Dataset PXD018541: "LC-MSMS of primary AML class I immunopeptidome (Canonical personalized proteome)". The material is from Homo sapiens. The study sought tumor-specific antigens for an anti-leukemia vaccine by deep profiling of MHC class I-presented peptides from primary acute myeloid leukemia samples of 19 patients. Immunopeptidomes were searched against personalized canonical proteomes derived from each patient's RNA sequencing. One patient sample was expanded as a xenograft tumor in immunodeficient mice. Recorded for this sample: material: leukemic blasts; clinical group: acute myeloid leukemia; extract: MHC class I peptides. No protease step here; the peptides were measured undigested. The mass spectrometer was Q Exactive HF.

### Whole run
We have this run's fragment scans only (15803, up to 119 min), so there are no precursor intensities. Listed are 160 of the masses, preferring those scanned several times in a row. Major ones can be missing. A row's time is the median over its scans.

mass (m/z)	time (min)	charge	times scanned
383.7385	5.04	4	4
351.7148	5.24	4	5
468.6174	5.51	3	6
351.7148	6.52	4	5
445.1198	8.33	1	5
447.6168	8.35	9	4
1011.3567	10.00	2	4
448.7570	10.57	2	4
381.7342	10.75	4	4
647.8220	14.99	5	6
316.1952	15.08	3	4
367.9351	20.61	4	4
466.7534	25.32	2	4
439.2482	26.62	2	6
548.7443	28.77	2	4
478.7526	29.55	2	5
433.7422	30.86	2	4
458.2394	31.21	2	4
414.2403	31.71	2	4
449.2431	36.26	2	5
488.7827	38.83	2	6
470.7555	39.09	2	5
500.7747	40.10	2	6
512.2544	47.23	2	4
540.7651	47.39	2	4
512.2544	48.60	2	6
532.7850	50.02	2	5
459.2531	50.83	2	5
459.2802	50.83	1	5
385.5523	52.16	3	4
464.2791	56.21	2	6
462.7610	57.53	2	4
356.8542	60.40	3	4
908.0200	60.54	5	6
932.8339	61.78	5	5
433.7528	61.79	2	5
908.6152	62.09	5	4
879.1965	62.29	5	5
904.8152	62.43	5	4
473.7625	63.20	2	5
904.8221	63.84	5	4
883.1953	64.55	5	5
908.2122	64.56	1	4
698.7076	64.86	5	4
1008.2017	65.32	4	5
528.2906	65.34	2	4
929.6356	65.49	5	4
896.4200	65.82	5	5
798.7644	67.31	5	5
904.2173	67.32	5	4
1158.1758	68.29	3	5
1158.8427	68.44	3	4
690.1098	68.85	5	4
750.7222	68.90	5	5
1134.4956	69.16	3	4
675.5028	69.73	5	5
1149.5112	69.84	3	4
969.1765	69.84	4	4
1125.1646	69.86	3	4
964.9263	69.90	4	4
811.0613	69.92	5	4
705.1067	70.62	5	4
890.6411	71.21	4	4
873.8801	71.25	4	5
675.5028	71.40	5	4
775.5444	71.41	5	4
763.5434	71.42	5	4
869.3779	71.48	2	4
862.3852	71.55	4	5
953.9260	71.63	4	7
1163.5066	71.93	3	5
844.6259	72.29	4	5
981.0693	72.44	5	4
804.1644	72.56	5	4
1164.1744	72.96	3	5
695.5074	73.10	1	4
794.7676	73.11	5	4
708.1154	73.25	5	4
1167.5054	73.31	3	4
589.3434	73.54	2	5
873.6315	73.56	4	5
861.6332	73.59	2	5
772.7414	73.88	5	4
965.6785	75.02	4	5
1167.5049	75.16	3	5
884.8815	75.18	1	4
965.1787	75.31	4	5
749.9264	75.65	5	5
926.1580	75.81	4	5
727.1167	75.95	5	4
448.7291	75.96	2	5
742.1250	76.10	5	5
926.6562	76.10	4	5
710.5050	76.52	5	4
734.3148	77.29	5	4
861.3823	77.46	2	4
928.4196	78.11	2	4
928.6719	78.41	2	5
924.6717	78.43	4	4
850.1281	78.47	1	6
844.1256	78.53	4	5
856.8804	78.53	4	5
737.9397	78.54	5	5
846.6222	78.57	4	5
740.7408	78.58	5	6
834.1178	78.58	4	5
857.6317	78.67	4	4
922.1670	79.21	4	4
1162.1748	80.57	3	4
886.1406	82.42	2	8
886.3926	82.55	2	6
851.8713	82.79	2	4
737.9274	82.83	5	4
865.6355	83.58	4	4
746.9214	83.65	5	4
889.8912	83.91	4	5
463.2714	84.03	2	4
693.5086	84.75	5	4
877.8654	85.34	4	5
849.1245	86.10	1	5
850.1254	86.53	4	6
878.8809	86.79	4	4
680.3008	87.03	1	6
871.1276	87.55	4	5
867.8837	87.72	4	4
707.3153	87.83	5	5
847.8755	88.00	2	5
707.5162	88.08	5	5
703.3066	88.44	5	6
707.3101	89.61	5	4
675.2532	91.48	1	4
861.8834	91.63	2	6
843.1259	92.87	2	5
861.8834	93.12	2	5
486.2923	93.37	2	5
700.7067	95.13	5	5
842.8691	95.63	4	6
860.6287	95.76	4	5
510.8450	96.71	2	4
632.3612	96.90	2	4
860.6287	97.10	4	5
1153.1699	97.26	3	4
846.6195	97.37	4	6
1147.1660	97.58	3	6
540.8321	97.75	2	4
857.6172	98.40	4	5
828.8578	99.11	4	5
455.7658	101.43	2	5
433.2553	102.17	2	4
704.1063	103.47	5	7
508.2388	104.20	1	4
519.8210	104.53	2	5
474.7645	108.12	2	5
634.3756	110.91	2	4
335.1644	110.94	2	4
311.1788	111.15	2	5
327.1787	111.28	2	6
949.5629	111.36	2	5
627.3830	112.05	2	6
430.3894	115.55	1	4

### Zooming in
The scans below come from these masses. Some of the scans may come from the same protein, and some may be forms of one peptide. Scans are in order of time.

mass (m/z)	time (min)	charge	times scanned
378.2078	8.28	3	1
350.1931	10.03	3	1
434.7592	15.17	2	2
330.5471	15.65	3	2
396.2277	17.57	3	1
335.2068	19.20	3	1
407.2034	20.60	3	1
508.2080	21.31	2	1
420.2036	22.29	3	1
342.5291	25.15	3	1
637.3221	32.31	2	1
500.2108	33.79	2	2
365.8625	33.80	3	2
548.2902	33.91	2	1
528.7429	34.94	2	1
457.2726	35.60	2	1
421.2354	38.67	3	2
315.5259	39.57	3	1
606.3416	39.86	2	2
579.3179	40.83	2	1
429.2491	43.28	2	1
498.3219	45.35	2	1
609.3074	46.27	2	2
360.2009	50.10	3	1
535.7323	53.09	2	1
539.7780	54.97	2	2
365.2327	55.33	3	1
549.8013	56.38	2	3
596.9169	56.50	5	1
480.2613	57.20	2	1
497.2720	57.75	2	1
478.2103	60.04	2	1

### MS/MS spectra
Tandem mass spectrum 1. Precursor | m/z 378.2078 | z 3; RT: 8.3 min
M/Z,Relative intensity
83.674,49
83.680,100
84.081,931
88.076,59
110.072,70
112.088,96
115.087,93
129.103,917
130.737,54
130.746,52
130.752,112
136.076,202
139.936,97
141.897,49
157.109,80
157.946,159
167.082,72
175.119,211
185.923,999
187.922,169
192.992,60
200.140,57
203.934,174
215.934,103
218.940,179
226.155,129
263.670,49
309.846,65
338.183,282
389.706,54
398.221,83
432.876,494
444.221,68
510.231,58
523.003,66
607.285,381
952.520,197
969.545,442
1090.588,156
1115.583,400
Peak identities: {"y2 +RY": 338.183, "y4 +GD": 510.231, "y5 +P": 607.285, "b2²⁺ +RR": 157.109, "b4²⁺ +GR": 263.670, "b7²⁺ +PGD": 398.221, "b7-NH3²⁺": 389.706, "R-NH3 immonium": 112.088, "Y immonium": 136.076}
Call: RRGRPGDRY
Probability correct: 90%

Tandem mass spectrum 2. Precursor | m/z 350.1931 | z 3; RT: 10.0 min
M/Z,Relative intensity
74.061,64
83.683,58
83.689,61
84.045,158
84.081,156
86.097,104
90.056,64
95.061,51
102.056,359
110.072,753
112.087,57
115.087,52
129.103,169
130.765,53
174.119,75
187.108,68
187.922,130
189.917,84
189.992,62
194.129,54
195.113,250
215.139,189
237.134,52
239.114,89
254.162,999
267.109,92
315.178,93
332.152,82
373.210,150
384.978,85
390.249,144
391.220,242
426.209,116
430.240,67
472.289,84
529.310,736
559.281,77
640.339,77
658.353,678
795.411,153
Peak identities: {"y2 +PV": 215.139, "y4 +TR": 472.289, "y5 +G": 529.310, "y6 +E": 658.353, "y7 +H": 795.411, "b2 +RP": 254.162, "b3 +H": 391.220, "y6-H2O": 640.339, "b2-NH3": 237.134, "b3-H2O": 373.210, "b3-H2O²⁺": 187.108, "int. HE-CO": 239.114, "int. HE": 267.109, "int. GTR": 315.178, "T immonium": 74.061, "E-H2O immonium": 84.045, "E immonium": 102.056, "H immonium": 110.072, "R-NH3 immonium": 112.087}
Call: RPHEGTRPV
Probability correct: 99%

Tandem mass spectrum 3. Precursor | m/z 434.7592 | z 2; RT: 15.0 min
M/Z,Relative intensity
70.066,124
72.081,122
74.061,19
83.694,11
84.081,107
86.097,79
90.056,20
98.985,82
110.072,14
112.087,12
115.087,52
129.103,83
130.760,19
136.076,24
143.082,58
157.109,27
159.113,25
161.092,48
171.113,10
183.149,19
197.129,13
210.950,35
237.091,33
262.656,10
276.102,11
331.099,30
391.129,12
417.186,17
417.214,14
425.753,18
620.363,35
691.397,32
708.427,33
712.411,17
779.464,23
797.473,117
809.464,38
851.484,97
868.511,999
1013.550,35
Peak identities: {"y1 +A": 90.056, "y2 +A": 161.092, "y7": 712.411, "b4²⁺": 262.656, "b6 +LA": 708.427, "b7 +A": 779.464, "y2-H2O": 143.082, "b5-NH3": 620.363, "b6-NH3": 691.397, "parent-H2O²⁺": 425.753, "parent": 868.511, "P immonium": 70.066, "L/I immonium": 86.097, "R-NH3 immonium": 112.087}
Call: RPRNLAAA
Probability correct: 98%

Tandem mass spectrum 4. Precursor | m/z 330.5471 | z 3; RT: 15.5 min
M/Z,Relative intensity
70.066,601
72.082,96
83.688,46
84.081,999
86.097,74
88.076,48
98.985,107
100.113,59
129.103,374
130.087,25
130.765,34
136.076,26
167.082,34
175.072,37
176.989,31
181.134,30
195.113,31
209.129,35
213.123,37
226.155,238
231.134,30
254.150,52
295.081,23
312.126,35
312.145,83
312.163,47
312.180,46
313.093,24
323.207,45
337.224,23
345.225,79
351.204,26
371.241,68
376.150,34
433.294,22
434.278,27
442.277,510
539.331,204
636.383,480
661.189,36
Peak identities: {"y3 +VRA": 345.225, "y4 +P": 442.277, "y5 +P": 539.331, "y6 +P": 636.383, "b2 +KP": 226.155, "b6²⁺": 323.207, "b2-NH3": 209.129, "b3-NH3": 337.224, "b4-H2O": 433.294, "b4-NH3": 434.278, "int. PP": 195.113, "P immonium": 70.066, "V immonium": 72.082, "K-NH3 immonium": 84.081}
Call: KPKPPPVRA
Probability correct: 99%

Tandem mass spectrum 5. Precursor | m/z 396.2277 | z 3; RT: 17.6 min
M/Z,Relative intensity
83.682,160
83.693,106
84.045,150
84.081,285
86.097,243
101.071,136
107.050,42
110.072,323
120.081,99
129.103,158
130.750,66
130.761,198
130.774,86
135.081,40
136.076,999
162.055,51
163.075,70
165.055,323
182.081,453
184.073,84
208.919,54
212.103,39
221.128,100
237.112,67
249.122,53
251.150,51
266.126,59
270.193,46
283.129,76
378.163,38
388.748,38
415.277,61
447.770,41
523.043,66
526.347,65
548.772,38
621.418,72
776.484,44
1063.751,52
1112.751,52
Peak identities: {"y1 +Y": 182.081, "y2 +T": 283.129, "b2 +LR": 270.193, "b4 +QK": 526.347, "b6 +IH": 776.484, "b6²⁺": 388.748, "b5-H2O": 621.418, "int. IH": 251.150, "int. HQ": 266.126, "Q-NH3 immonium": 84.045, "K-NH3 immonium": 84.081, "L/I immonium": 86.097, "Q immonium": 101.071, "H immonium": 110.072, "Y immonium": 136.076}
Call: LRQKIHQTY
Probability correct: 99%

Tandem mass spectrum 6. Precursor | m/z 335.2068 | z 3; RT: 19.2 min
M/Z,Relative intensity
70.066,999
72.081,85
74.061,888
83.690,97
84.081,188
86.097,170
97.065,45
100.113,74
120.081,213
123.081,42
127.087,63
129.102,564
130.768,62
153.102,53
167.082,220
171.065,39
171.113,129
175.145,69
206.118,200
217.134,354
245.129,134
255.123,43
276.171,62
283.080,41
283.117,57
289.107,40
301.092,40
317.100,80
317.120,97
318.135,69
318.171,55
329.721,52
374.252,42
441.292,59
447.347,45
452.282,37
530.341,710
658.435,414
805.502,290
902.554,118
Peak identities: {"y3 +RKA": 374.252, "y5 +GV": 530.341, "y6 +K": 658.435, "y6²⁺": 329.721, "y7 +F": 805.502, "y8 +P": 902.554, "a1": 74.061, "a2": 171.113, "int. PF-CO": 217.134, "int. PF": 245.129, "int. FK": 276.171, "int. KGVR": 441.292, "P immonium": 70.066, "V immonium": 72.081, "K-NH3 immonium": 84.081, "F immonium": 120.081}
Call: TPFKGVRKA
Probability correct: 99%

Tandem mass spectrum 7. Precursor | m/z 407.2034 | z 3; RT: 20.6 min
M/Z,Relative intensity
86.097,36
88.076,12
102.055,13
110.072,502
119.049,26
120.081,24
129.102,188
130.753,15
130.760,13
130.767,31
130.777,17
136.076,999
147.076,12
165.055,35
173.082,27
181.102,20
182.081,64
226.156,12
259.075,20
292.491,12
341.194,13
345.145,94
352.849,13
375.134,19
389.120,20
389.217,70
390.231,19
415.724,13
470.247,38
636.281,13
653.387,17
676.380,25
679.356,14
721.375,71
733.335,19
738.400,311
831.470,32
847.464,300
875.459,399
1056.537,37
Peak identities: {"y1 +Y": 182.081, "y2 +Y": 345.145, "y5 +PGH": 636.281, "y6 +P": 733.335, "b6²⁺": 341.194, "b7 +G": 738.400, "b8 +H": 875.459, "b4-NH3": 470.247, "b7-NH3": 721.375, "a8": 847.464, "H immonium": 110.072, "Y immonium": 136.076}
Call: RRSSPPGHYY
Probability correct: 99%

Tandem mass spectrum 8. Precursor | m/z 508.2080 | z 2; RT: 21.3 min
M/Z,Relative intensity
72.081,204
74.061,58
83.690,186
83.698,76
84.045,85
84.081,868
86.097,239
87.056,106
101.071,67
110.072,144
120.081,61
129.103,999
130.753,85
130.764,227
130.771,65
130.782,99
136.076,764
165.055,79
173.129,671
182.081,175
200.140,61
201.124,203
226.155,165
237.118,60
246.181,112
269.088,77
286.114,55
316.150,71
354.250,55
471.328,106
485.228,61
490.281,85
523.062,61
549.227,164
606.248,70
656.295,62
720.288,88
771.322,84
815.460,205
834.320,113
Peak identities: {"y1 +Y": 182.081, "b5": 549.227, "b6 +G": 606.248, "b7 +N": 720.288, "b5-CH4SO": 485.228, "b7-CH4SO": 656.295, "N immonium": 87.056, "Y immonium": 136.076}
Call: GRM(+15.99)GMGNNY
Probability correct: 55%
Competing matches: GRMGM(+15.99)GNNY, probability 45%

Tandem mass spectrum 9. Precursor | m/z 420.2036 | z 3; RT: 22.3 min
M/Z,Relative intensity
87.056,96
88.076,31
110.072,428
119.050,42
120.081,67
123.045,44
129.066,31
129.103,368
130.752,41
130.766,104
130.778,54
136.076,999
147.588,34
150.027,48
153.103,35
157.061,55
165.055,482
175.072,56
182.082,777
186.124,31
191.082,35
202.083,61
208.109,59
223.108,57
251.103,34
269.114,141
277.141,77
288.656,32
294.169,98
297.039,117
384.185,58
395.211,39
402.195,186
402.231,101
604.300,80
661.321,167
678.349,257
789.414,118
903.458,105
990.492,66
Peak identities: {"y1 +Y": 182.082, "y2 +S": 269.114, "b2 +HR": 294.169, "b2²⁺": 147.588, "b4 +FY": 604.300, "b5 +G": 661.321, "b6 +K": 789.414, "b6²⁺": 395.211, "b7 +N": 903.458, "b8 +S": 990.492, "y2-H2O": 251.103, "b2-NH3": 277.141, "int. SS-H2O": 157.061, "int. SS": 175.072, "int. GK": 186.124, "int. NS": 202.083, "N immonium": 87.056, "H immonium": 110.072, "F immonium": 120.081, "Y immonium": 136.076}
Call: HRFYGKNSSY
Probability correct: 99%

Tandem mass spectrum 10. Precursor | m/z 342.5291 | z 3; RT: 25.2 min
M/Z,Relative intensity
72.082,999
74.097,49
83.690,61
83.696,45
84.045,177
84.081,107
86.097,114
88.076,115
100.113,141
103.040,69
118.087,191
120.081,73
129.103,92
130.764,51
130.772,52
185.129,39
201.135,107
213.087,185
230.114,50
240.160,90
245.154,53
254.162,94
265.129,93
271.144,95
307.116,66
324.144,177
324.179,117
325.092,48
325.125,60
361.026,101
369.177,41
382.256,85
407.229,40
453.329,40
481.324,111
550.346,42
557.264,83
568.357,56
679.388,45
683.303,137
Peak identities: {"y1 +V": 118.087, "b2 +RP": 254.162, "b3 +K": 382.256, "b4 +V": 481.324, "a4": 453.329, "V immonium": 72.082, "Q-NH3 immonium": 84.045, "K-NH3 immonium": 84.081}
Call: RPKVPDQSV
Probability correct: 98%

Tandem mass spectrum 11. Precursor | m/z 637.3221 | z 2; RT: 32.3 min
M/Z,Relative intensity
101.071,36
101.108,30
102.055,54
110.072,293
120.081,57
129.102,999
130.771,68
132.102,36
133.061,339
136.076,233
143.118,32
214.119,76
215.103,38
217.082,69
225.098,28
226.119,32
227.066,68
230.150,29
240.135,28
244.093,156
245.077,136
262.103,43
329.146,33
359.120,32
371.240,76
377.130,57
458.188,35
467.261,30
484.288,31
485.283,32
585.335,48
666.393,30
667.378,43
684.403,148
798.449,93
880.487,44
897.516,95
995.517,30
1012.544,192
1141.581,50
Peak identities: {"y1 +N": 133.061, "y2 +E": 262.103, "y3 +D": 377.130, "b4": 484.288, "b5 +T": 585.335, "b6 +V": 684.403, "b7 +N": 798.449, "b8 +V": 897.516, "b9 +D": 1012.544, "b10 +E": 1141.581, "y2-H2O": 244.093, "y2-NH3": 245.077, "y3-H2O": 359.120, "y4-H2O": 458.188, "b2-NH3": 226.119, "b4-NH3": 467.261, "b6-H2O": 666.393, "b6-NH3": 667.378, "b8-NH3": 880.487, "b9-NH3": 995.517, "a1": 101.108, "int. VN": 214.119, "int. VD": 215.103, "int. NVD": 329.146, "Q immonium": 101.071, "E immonium": 102.055}
Call: KNLQTVNVDEN
Probability correct: 99%

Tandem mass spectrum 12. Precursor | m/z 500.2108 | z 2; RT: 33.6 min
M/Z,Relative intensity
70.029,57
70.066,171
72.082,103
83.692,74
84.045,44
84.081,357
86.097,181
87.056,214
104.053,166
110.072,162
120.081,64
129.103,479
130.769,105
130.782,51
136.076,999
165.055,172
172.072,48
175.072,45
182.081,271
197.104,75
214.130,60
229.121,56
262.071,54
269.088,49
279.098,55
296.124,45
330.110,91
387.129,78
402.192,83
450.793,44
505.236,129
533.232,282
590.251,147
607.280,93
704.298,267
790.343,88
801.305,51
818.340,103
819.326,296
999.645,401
Peak identities: {"y1 +Y": 182.081, "y2 +N": 296.124, "b2 +GR": 214.130, "b4 +MG": 402.192, "b5 +M": 533.232, "b6 +G": 590.251, "b7 +N": 704.298, "b8 +N": 818.340, "y2-NH3": 279.098, "b2-NH3": 197.104, "a5": 505.236, "a8": 790.343, "int. GN": 172.072, "N immonium": 87.056, "M immonium": 104.053, "Y immonium": 136.076}
Call: GRMGMGNNY
Probability correct: 99%

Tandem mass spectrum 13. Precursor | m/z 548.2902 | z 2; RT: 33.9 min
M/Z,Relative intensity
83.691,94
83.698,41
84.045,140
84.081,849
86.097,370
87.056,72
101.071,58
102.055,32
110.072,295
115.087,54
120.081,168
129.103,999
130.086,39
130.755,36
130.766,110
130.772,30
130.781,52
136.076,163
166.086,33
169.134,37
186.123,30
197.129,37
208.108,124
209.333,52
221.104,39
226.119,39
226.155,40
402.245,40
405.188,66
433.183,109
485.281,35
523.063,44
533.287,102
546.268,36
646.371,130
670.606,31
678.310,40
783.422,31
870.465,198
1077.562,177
Peak identities: {"y3 +RQV": 402.245, "y4 +M": 533.287, "y5 +L": 646.371, "y7 +SH": 870.465, "b2 +QP": 226.119, "b2-H2O": 208.108, "b4-NH3": 433.183, "b5-NH3": 546.268, "a1": 101.071, "Q-NH3 immonium": 84.045, "L/I immonium": 86.097, "H immonium": 110.072}
Call: QPSHLMRQV
Probability correct: 99%

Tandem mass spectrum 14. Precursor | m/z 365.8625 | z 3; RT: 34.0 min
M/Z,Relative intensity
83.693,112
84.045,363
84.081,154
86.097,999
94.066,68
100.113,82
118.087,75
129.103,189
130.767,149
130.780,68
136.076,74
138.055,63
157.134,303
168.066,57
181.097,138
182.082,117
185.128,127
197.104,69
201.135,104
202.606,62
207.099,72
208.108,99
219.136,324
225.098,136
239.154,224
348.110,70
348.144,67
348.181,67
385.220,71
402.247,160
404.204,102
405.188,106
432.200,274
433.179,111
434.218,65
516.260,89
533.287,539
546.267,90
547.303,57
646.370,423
Same neutral mass as scan 13, in a different charge state and at about the same time. Shared peaks include scan 13's y3, y4 and y5.
Peak identities: {"y1 +V": 118.087, "y3 +RQ": 402.247, "y4 +M": 533.287, "y5 +L": 646.370, "y3-NH3": 385.220, "y4-NH3": 516.260, "b2-H2O": 208.108, "b4-H2O": 432.200, "b4-NH3": 433.179, "b5-NH3": 546.267, "int. SH-CO": 197.104, "int. SH": 225.098, "Q-NH3 immonium": 84.045, "L/I immonium": 86.097}
Call: QPSHLMRQV
Probability correct: 99%

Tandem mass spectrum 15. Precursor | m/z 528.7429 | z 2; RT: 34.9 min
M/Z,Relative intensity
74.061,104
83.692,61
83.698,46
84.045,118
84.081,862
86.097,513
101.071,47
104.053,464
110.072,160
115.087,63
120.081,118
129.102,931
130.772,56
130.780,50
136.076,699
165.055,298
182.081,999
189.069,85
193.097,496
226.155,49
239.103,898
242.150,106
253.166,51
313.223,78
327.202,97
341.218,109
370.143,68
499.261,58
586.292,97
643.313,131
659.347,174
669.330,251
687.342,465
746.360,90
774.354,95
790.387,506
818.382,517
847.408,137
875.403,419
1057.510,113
Peak identities: {"y1 +Y": 182.081, "y2 +G": 239.103, "y3 +M": 370.143, "b4": 499.261, "b5 +S": 586.292, "b6 +T": 687.342, "b7 +M": 818.382, "b8 +G": 875.403, "b2-NH3": 253.166, "b6-H2O": 669.330, "a6": 659.347, "a7": 790.387, "a8": 847.408, "int. MG": 189.069, "T immonium": 74.061, "L/I immonium": 86.097, "M immonium": 104.053, "Y immonium": 136.076}
Call: LRDNSTMGY
Probability correct: 99%

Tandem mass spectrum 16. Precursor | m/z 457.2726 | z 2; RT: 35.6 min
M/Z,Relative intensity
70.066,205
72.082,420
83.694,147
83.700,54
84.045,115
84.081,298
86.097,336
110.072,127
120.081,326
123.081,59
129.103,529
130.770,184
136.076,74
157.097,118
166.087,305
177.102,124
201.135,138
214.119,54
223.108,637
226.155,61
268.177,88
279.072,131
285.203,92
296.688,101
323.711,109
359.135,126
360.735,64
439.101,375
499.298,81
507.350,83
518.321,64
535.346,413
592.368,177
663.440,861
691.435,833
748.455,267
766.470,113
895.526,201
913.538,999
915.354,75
Peak identities: {"y1 +F": 166.087, "y2 +G": 223.108, "b2 +KR": 285.203, "b4 +IH": 535.346, "b4²⁺": 268.177, "b5 +G": 592.368, "b5²⁺": 296.688, "b6 +V": 691.435, "b7 +G": 748.455, "b4-NH3": 518.321, "a4": 507.350, "a6": 663.440, "parent": 913.538, "int. GV-CO": 129.103, "int. GV": 157.097, "int. GVG": 214.119, "V immonium": 72.082, "K-NH3 immonium": 84.081, "L/I immonium": 86.097, "H immonium": 110.072, "F immonium": 120.081}
Call: KRIHGVGF
Probability correct: 99%

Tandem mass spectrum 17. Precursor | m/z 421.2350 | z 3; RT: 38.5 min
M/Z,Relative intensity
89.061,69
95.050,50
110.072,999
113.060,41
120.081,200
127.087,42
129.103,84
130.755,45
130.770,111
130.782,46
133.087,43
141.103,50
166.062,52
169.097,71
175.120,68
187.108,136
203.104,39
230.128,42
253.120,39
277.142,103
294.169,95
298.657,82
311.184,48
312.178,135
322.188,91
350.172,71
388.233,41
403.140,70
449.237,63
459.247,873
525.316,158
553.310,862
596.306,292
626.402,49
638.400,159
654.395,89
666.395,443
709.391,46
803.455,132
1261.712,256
Peak identities: {"y2 +RF": 322.188, "y3 +H": 459.247, "y3²⁺": 230.128, "y4 +H": 596.306, "y4²⁺": 298.657, "y5 +I": 709.391, "b3 +GPR": 311.184, "b5 +LE": 553.310, "b6 +I": 666.395, "b7 +H": 803.455, "a2": 127.087, "a5": 525.316, "a6": 638.400, "int. HR": 294.169, "H immonium": 110.072, "F immonium": 120.081}
Call: GPRLEIHHRF
Probability correct: 99%

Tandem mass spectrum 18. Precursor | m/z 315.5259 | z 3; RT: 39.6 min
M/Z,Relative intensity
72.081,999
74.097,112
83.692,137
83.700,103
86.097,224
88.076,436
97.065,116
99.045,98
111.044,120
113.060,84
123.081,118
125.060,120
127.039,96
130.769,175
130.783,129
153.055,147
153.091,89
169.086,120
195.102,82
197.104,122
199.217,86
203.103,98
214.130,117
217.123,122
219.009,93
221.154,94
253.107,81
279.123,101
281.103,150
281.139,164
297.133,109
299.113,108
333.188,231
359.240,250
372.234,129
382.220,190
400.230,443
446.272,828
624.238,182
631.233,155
Peak identities: {"y3 +ARI": 359.240, "y4 +S": 446.272, "b2 +GR": 214.130, "b4 +VS": 400.230, "b2-NH3": 197.104, "b4-H2O": 382.220, "a4": 372.234, "V immonium": 72.081, "L/I immonium": 86.097}
Call: GRVSVSARI
Probability correct: 99%

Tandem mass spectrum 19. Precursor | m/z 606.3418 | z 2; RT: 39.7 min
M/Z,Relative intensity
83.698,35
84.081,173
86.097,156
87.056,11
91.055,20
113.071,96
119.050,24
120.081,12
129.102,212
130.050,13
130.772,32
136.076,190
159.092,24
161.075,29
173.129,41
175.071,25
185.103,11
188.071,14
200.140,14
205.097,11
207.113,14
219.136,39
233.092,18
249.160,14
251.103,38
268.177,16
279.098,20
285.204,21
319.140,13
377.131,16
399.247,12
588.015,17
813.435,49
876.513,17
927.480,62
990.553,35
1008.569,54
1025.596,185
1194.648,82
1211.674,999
Peak identities: {"y1 +W": 205.097, "y2 +N": 319.140, "y6": 813.435, "y7 +N": 927.480, "b2 +KR": 285.204, "b3 +N": 399.247, "b2-NH3": 268.177, "b7-NH3": 876.513, "b8-NH3": 990.553, "parent": 1211.674, "K-NH3 immonium": 84.081, "L/I immonium": 86.097, "N immonium": 87.056, "W immonium": 159.092}
Call: KRNPRQINW
Probability correct: 90%

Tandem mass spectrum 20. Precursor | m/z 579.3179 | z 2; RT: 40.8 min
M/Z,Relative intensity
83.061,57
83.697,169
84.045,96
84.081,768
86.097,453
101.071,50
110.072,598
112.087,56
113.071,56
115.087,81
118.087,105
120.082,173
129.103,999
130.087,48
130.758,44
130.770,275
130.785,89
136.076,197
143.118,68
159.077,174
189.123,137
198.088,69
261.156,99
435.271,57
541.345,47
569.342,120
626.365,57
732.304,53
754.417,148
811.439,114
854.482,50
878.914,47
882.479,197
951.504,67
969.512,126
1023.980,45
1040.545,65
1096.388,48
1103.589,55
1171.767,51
Peak identities: {"y1 +V": 118.087, "y2 +A": 189.123, "b5": 569.342, "b6 +G": 626.365, "b7 +Q": 754.417, "b8 +G": 811.439, "b9 +A": 882.479, "b10 +S": 969.512, "b11 +A": 1040.545, "b10-H2O": 951.504, "a5": 541.345, "a9": 854.482, "E-H2O immonium": 84.045, "L/I immonium": 86.097, "Q immonium": 101.071, "R-NH3 immonium": 112.087}
Call: AERLVGQGASAV
Probability correct: 99%

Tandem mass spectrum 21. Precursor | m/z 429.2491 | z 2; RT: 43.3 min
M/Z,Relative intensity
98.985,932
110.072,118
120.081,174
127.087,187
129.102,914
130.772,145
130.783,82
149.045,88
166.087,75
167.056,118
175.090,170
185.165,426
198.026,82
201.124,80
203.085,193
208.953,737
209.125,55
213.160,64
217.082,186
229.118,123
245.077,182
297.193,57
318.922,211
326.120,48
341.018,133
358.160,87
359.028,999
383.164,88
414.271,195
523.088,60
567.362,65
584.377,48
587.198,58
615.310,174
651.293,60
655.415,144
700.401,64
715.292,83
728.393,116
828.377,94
Peak identities: {"y4": 414.271, "y6 +AV": 584.377, "y7 +A": 655.415, "b2 +AM": 203.085, "a2": 175.090}
Call: AMAAVPAKV
Probability correct: 75%

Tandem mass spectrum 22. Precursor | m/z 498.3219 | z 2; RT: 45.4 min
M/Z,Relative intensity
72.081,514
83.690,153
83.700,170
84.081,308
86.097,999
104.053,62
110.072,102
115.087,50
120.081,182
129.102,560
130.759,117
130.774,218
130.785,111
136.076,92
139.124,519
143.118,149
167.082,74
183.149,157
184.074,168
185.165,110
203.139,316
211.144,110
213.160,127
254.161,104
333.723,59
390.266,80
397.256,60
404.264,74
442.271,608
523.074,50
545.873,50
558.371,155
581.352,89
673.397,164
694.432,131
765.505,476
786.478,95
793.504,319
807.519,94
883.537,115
Peak identities: {"y2 +LA": 203.139, "b2 +RP": 254.161, "b5 +KAQ": 581.352, "b6 +L": 694.432, "b7 +V": 793.504, "b7²⁺": 397.256, "a7": 765.505, "V immonium": 72.081, "K-NH3 immonium": 84.081, "L/I immonium": 86.097}
Call: RPKAQLVLA
Probability correct: 95%

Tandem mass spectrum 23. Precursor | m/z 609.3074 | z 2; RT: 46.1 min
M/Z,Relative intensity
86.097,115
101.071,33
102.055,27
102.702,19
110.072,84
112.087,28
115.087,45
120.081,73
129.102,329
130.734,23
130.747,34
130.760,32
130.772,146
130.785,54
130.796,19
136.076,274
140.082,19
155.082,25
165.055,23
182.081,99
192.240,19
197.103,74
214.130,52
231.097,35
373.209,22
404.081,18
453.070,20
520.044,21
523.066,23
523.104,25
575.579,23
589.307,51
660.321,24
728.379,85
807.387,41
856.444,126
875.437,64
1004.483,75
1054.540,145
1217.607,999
Peak identities: {"y1 +Y": 182.081, "y5": 728.379, "y6 +F": 875.437, "y7 +E": 1004.483, "b2 +GR": 214.130, "b5 +EFV": 589.307, "b6²⁺ +R": 373.209, "b2-NH3": 197.103, "b7-NH3": 856.444, "parent": 1217.607, "Q immonium": 101.071, "E immonium": 102.055, "R-NH3 immonium": 112.087, "F immonium": 120.081, "Y immonium": 136.076}
Call: GREFVRQYY
Probability correct: 99%

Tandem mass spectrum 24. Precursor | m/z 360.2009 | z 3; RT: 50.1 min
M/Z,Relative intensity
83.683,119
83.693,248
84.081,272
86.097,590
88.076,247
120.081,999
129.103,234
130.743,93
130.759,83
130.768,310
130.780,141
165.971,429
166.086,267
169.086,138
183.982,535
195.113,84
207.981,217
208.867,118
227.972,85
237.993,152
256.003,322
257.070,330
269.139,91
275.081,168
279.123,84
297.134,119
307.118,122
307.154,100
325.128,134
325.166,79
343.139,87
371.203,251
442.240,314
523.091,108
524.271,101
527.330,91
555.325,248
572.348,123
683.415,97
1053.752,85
Peak identities: {"y1 +F": 166.086, "y4 +KTE": 524.271, "b3 +VRD": 371.203, "b4 +A": 442.240, "b5 +L": 555.325, "b6 +K": 683.415, "a5": 527.330, "K-NH3 immonium": 84.081, "L/I immonium": 86.097}
Call: VRDALKTEF
Probability correct: 99%

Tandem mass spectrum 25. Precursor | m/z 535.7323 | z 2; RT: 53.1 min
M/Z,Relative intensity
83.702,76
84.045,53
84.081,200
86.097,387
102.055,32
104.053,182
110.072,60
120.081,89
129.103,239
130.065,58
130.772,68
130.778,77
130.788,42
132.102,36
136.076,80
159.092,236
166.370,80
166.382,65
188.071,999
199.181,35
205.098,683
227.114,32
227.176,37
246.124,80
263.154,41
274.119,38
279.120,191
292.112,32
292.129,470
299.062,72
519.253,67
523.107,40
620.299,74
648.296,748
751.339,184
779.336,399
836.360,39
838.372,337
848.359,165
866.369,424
Peak identities: {"y1 +W": 205.098, "y2 +S": 292.129, "b5": 519.253, "b6 +E": 648.296, "b7 +M": 779.336, "b8 +S": 866.369, "y2-H2O": 274.119, "b2-NH3": 227.114, "b8-H2O": 848.359, "a6": 620.299, "a7": 751.339, "a8": 838.372, "E-H2O immonium": 84.045, "E immonium": 102.055, "M immonium": 104.053, "W immonium": 159.092}
Call: SRTSSEMSW
Probability correct: 99%

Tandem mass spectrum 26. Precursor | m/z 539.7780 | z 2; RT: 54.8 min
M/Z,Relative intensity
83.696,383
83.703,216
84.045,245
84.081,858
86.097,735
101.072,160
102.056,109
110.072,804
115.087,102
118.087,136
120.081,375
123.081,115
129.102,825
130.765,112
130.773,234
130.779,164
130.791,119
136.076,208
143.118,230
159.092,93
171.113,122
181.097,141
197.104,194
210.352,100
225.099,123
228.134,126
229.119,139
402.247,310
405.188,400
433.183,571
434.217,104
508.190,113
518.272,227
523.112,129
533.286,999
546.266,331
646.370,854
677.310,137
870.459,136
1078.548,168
Compared with scan 14, this peptide measures about 17.02 Da lighter. Shared peaks include scan 14's y1, y3, y4 and y5.
Peak identities: {"y1 +V": 118.087, "y3 +RQ": 402.247, "y4 +M": 533.286, "y5 +L": 646.370, "y7 +SH": 870.459, "b4": 433.183, "b5 +L": 546.266, "b6 +M": 677.310, "y2-H2O": 228.134, "y2-NH3": 229.119, "a1": 84.045, "a2": 181.097, "a4": 405.188, "a5": 518.272, "parent": 1078.548, "int. SH-CO": 197.104, "int. SH": 225.099, "L/I immonium": 86.097, "Q immonium": 101.072, "H immonium": 110.072}
Call: (-17.03)-QPSHLMRQV
Probability correct: 99%

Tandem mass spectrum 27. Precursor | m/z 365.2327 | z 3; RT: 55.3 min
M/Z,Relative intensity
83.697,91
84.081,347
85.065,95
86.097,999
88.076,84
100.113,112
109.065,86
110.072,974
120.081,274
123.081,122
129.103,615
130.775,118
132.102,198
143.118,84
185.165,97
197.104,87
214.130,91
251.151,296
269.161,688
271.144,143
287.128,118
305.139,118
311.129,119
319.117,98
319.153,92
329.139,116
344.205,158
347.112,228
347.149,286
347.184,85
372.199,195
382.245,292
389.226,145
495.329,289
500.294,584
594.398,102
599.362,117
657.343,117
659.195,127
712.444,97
Peak identities: {"y1 +L": 132.102, "y2 +H": 269.161, "y3 +L": 382.245, "y4 +I": 495.329, "y5 +V": 594.398, "b2 +GR": 214.130, "b4 +GT": 372.199, "b5 +K": 500.294, "b6 +V": 599.362, "b7 +I": 712.444, "y2-H2O": 251.151, "b2-NH3": 197.104, "a4": 344.205, "K-NH3 immonium": 84.081, "L/I immonium": 86.097, "H immonium": 110.072}
Call: GRGTKVILHL
Probability correct: 99%

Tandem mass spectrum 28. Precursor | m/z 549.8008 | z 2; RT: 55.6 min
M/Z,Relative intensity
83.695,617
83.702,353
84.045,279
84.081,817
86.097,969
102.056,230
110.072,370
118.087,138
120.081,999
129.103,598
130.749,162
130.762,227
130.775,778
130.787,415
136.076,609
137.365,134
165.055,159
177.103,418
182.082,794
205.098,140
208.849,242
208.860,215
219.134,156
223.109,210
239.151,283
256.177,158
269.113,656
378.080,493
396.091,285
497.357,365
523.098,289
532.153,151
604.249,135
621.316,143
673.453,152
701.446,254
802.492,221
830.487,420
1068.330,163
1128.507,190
Peak identities: {"y1 +Y": 182.082, "y2 +S": 269.113, "b2 +VR": 256.177, "b4 +LK": 497.357, "b6 +GF": 701.446, "b7 +E": 830.487, "b2-NH3": 239.151, "a6": 673.453, "a7": 802.492, "E-H2O immonium": 84.045, "K-NH3 immonium": 84.081, "L/I immonium": 86.097, "E immonium": 102.056, "F immonium": 120.081, "Y immonium": 136.076}
Call: VRLKGFESY
Probability correct: 99%

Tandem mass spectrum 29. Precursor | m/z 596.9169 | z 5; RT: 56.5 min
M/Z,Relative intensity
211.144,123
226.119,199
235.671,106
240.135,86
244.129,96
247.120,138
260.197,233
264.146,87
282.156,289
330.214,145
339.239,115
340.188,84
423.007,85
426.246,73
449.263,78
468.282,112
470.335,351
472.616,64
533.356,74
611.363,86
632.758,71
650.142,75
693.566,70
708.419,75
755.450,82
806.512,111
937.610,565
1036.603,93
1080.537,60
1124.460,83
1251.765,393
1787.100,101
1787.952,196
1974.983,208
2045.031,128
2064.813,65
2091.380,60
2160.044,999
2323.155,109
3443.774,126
Peak identities: nothing assigned
Call: none found

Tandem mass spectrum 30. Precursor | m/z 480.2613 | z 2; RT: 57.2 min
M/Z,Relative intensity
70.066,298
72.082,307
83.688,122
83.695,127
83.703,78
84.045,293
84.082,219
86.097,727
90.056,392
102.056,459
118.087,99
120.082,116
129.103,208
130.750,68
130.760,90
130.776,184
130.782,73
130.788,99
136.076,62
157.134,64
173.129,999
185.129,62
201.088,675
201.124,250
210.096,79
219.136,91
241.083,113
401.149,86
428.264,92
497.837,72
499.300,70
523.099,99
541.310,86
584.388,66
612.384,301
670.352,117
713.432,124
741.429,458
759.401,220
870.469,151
Peak identities: {"y1 +A": 90.056, "y7": 759.401, "b2 +SL": 201.124, "b4 +AR": 428.264, "b5 +A": 499.300, "b6 +L": 612.384, "b7 +E": 741.429, "b8 +E": 870.469, "y2-H2O": 201.088, "y6-H2O": 670.352, "a2": 173.129, "a6": 584.388, "a7": 713.432, "int. LA-CO": 157.134, "int. LA": 185.129, "E-H2O immonium": 84.045, "L/I immonium": 86.097, "E immonium": 102.056}
Call: SLARALEEA
Probability correct: 99%

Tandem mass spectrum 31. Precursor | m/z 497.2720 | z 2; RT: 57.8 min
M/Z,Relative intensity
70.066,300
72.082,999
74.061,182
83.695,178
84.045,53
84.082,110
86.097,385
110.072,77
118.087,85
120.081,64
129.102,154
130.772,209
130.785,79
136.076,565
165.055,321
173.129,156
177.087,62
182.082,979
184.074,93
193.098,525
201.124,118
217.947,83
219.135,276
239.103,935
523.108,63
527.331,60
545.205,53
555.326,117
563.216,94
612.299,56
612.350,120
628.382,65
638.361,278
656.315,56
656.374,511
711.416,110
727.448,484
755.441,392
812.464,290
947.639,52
Peak identities: {"y1 +Y": 182.082, "y2 +G": 239.103, "b5": 555.326, "b6 +T": 656.374, "b7 +V": 755.441, "b8 +G": 812.464, "b6-H2O": 638.361, "a5": 527.331, "a6": 628.382, "a7": 727.448, "int. TV-CO": 173.129, "int. TV": 201.124, "V immonium": 72.082, "T immonium": 74.061, "E-H2O immonium": 84.045, "L/I immonium": 86.097, "Y immonium": 136.076}
Call: ERVGLTVGY
Probability correct: 98%

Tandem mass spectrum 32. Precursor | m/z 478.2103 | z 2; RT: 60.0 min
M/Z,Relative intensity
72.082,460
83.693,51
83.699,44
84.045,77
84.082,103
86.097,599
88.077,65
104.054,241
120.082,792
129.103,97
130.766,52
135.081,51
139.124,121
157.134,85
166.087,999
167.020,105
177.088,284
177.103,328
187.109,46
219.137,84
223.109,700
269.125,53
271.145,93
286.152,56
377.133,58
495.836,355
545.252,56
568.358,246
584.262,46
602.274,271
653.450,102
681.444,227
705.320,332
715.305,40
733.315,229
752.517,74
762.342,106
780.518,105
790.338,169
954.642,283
Peak identities: {"y1 +F": 166.087, "y2 +G": 223.109, "b2 +ER": 286.152, "b5 +MGA": 545.252, "b6 +G": 602.274, "b7 +M": 733.315, "b8 +G": 790.338, "b2-NH3": 269.125, "b6-H2O": 584.262, "b7-H2O": 715.305, "a7": 705.320, "a8": 762.342, "E-H2O immonium": 84.045, "M immonium": 104.054, "F immonium": 120.082}
Call: ERMGAGMGF
Probability correct: 99%

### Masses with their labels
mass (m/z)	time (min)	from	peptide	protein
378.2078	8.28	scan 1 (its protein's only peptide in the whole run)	RRGRPGDRY	HNRNPK (rests on one peptide)
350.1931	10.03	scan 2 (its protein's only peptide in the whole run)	RPHEGTRPV	CORO1A (rests on one peptide)
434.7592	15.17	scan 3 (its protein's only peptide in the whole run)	RPRNLAAA	SLC25A3 (rests on one peptide)
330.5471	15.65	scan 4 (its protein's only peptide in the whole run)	KPKPPPVRA	CAPN7 (rests on one peptide)
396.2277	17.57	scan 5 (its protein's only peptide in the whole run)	LRQKIHQTY	PPP4R3B (or a close relative) (rests on one peptide)
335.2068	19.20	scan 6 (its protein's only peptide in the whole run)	TPFKGVRKA	C1orf43 (rests on one peptide)
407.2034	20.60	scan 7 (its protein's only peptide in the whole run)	RRSSPPGHYY	OCIAD1 (rests on one peptide)
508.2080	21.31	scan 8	GRM(+15.99)GMGNNY (site uncertain)	HNRNPH3
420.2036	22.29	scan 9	HRFYGKNSSY	G3BP1
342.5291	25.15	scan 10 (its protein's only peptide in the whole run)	RPKVPDQSV	ARRDC4 (rests on one peptide)
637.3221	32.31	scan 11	KNLQTVNVDEN	RPL31
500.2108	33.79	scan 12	GRMGMGNNY	HNRNPH3
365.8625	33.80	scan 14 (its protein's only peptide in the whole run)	QPSHLMRQV	MYBBP1A (rests on one peptide)
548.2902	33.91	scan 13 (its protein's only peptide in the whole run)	QPSHLMRQV	MYBBP1A (rests on one peptide)
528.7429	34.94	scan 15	LRDNSTMGY	HSP90AB1 (or a close relative)
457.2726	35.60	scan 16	KRIHGVGF	RPL31
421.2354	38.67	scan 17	GPRLEIHHRF	MCM2
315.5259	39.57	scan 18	GRVSVSARI	TXNIP
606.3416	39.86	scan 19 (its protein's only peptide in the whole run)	KRNPRQINW	RPL24 (rests on one peptide)
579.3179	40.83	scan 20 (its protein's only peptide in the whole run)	AERLVGQGASAV	HSD17B10 (rests on one peptide)
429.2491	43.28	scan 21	AMAAVPAKV (uncertain)	DIAPH1, if the peptide is right
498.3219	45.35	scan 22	RPKAQLVLA	INF2
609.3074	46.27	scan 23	GREFVRQYY	G3BP1 (or a close relative)
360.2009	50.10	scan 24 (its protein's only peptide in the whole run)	VRDALKTEF	ATP5F1E (or a close relative) (rests on one peptide)
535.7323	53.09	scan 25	SRTSSEMSW	TXNIP
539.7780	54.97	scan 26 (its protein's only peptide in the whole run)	(-17.03)-QPSHLMRQV	MYBBP1A (rests on one peptide)
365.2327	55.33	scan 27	GRGTKVILHL	HSP90AB1 (or a close relative)
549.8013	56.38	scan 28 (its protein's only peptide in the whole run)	VRLKGFESY	SIPA1 (rests on one peptide)
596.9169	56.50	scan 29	unknown	-
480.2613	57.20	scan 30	SLARALEEA	MYH9 (or a close relative)
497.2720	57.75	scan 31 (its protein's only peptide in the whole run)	ERVGLTVGY	DHX57 (rests on one peptide)
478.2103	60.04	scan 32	ERMGAGMGF	HNRNPM

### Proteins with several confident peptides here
- Scans 9 and 23: 2 peptides of Ras GTPase-activating protein-binding protein 1 (G3BP1, Q13283). These scans cover residues 12-20 and 31-40 of its 466 residues. 1 of the peptides could also come from a close relative.
- Scans 11 and 16: 2 peptides of Large ribosomal subunit protein eL31 (RPL31, P62899). These scans cover residues 31-38 and 115-125 of its 125 residues.
- Scans 15 and 27: 2 peptides of Heat shock protein HSP 90-beta (HSP90AB1, P08238). These scans cover residues 176-185 and 611-619 of its 724 residues. Each could also come from a close relative.
- Scans 18 and 25: 2 peptides of Thioredoxin-interacting protein (TXNIP, Q9H3M7). These scans cover residues 176-184 and 311-319 of its 391 residues.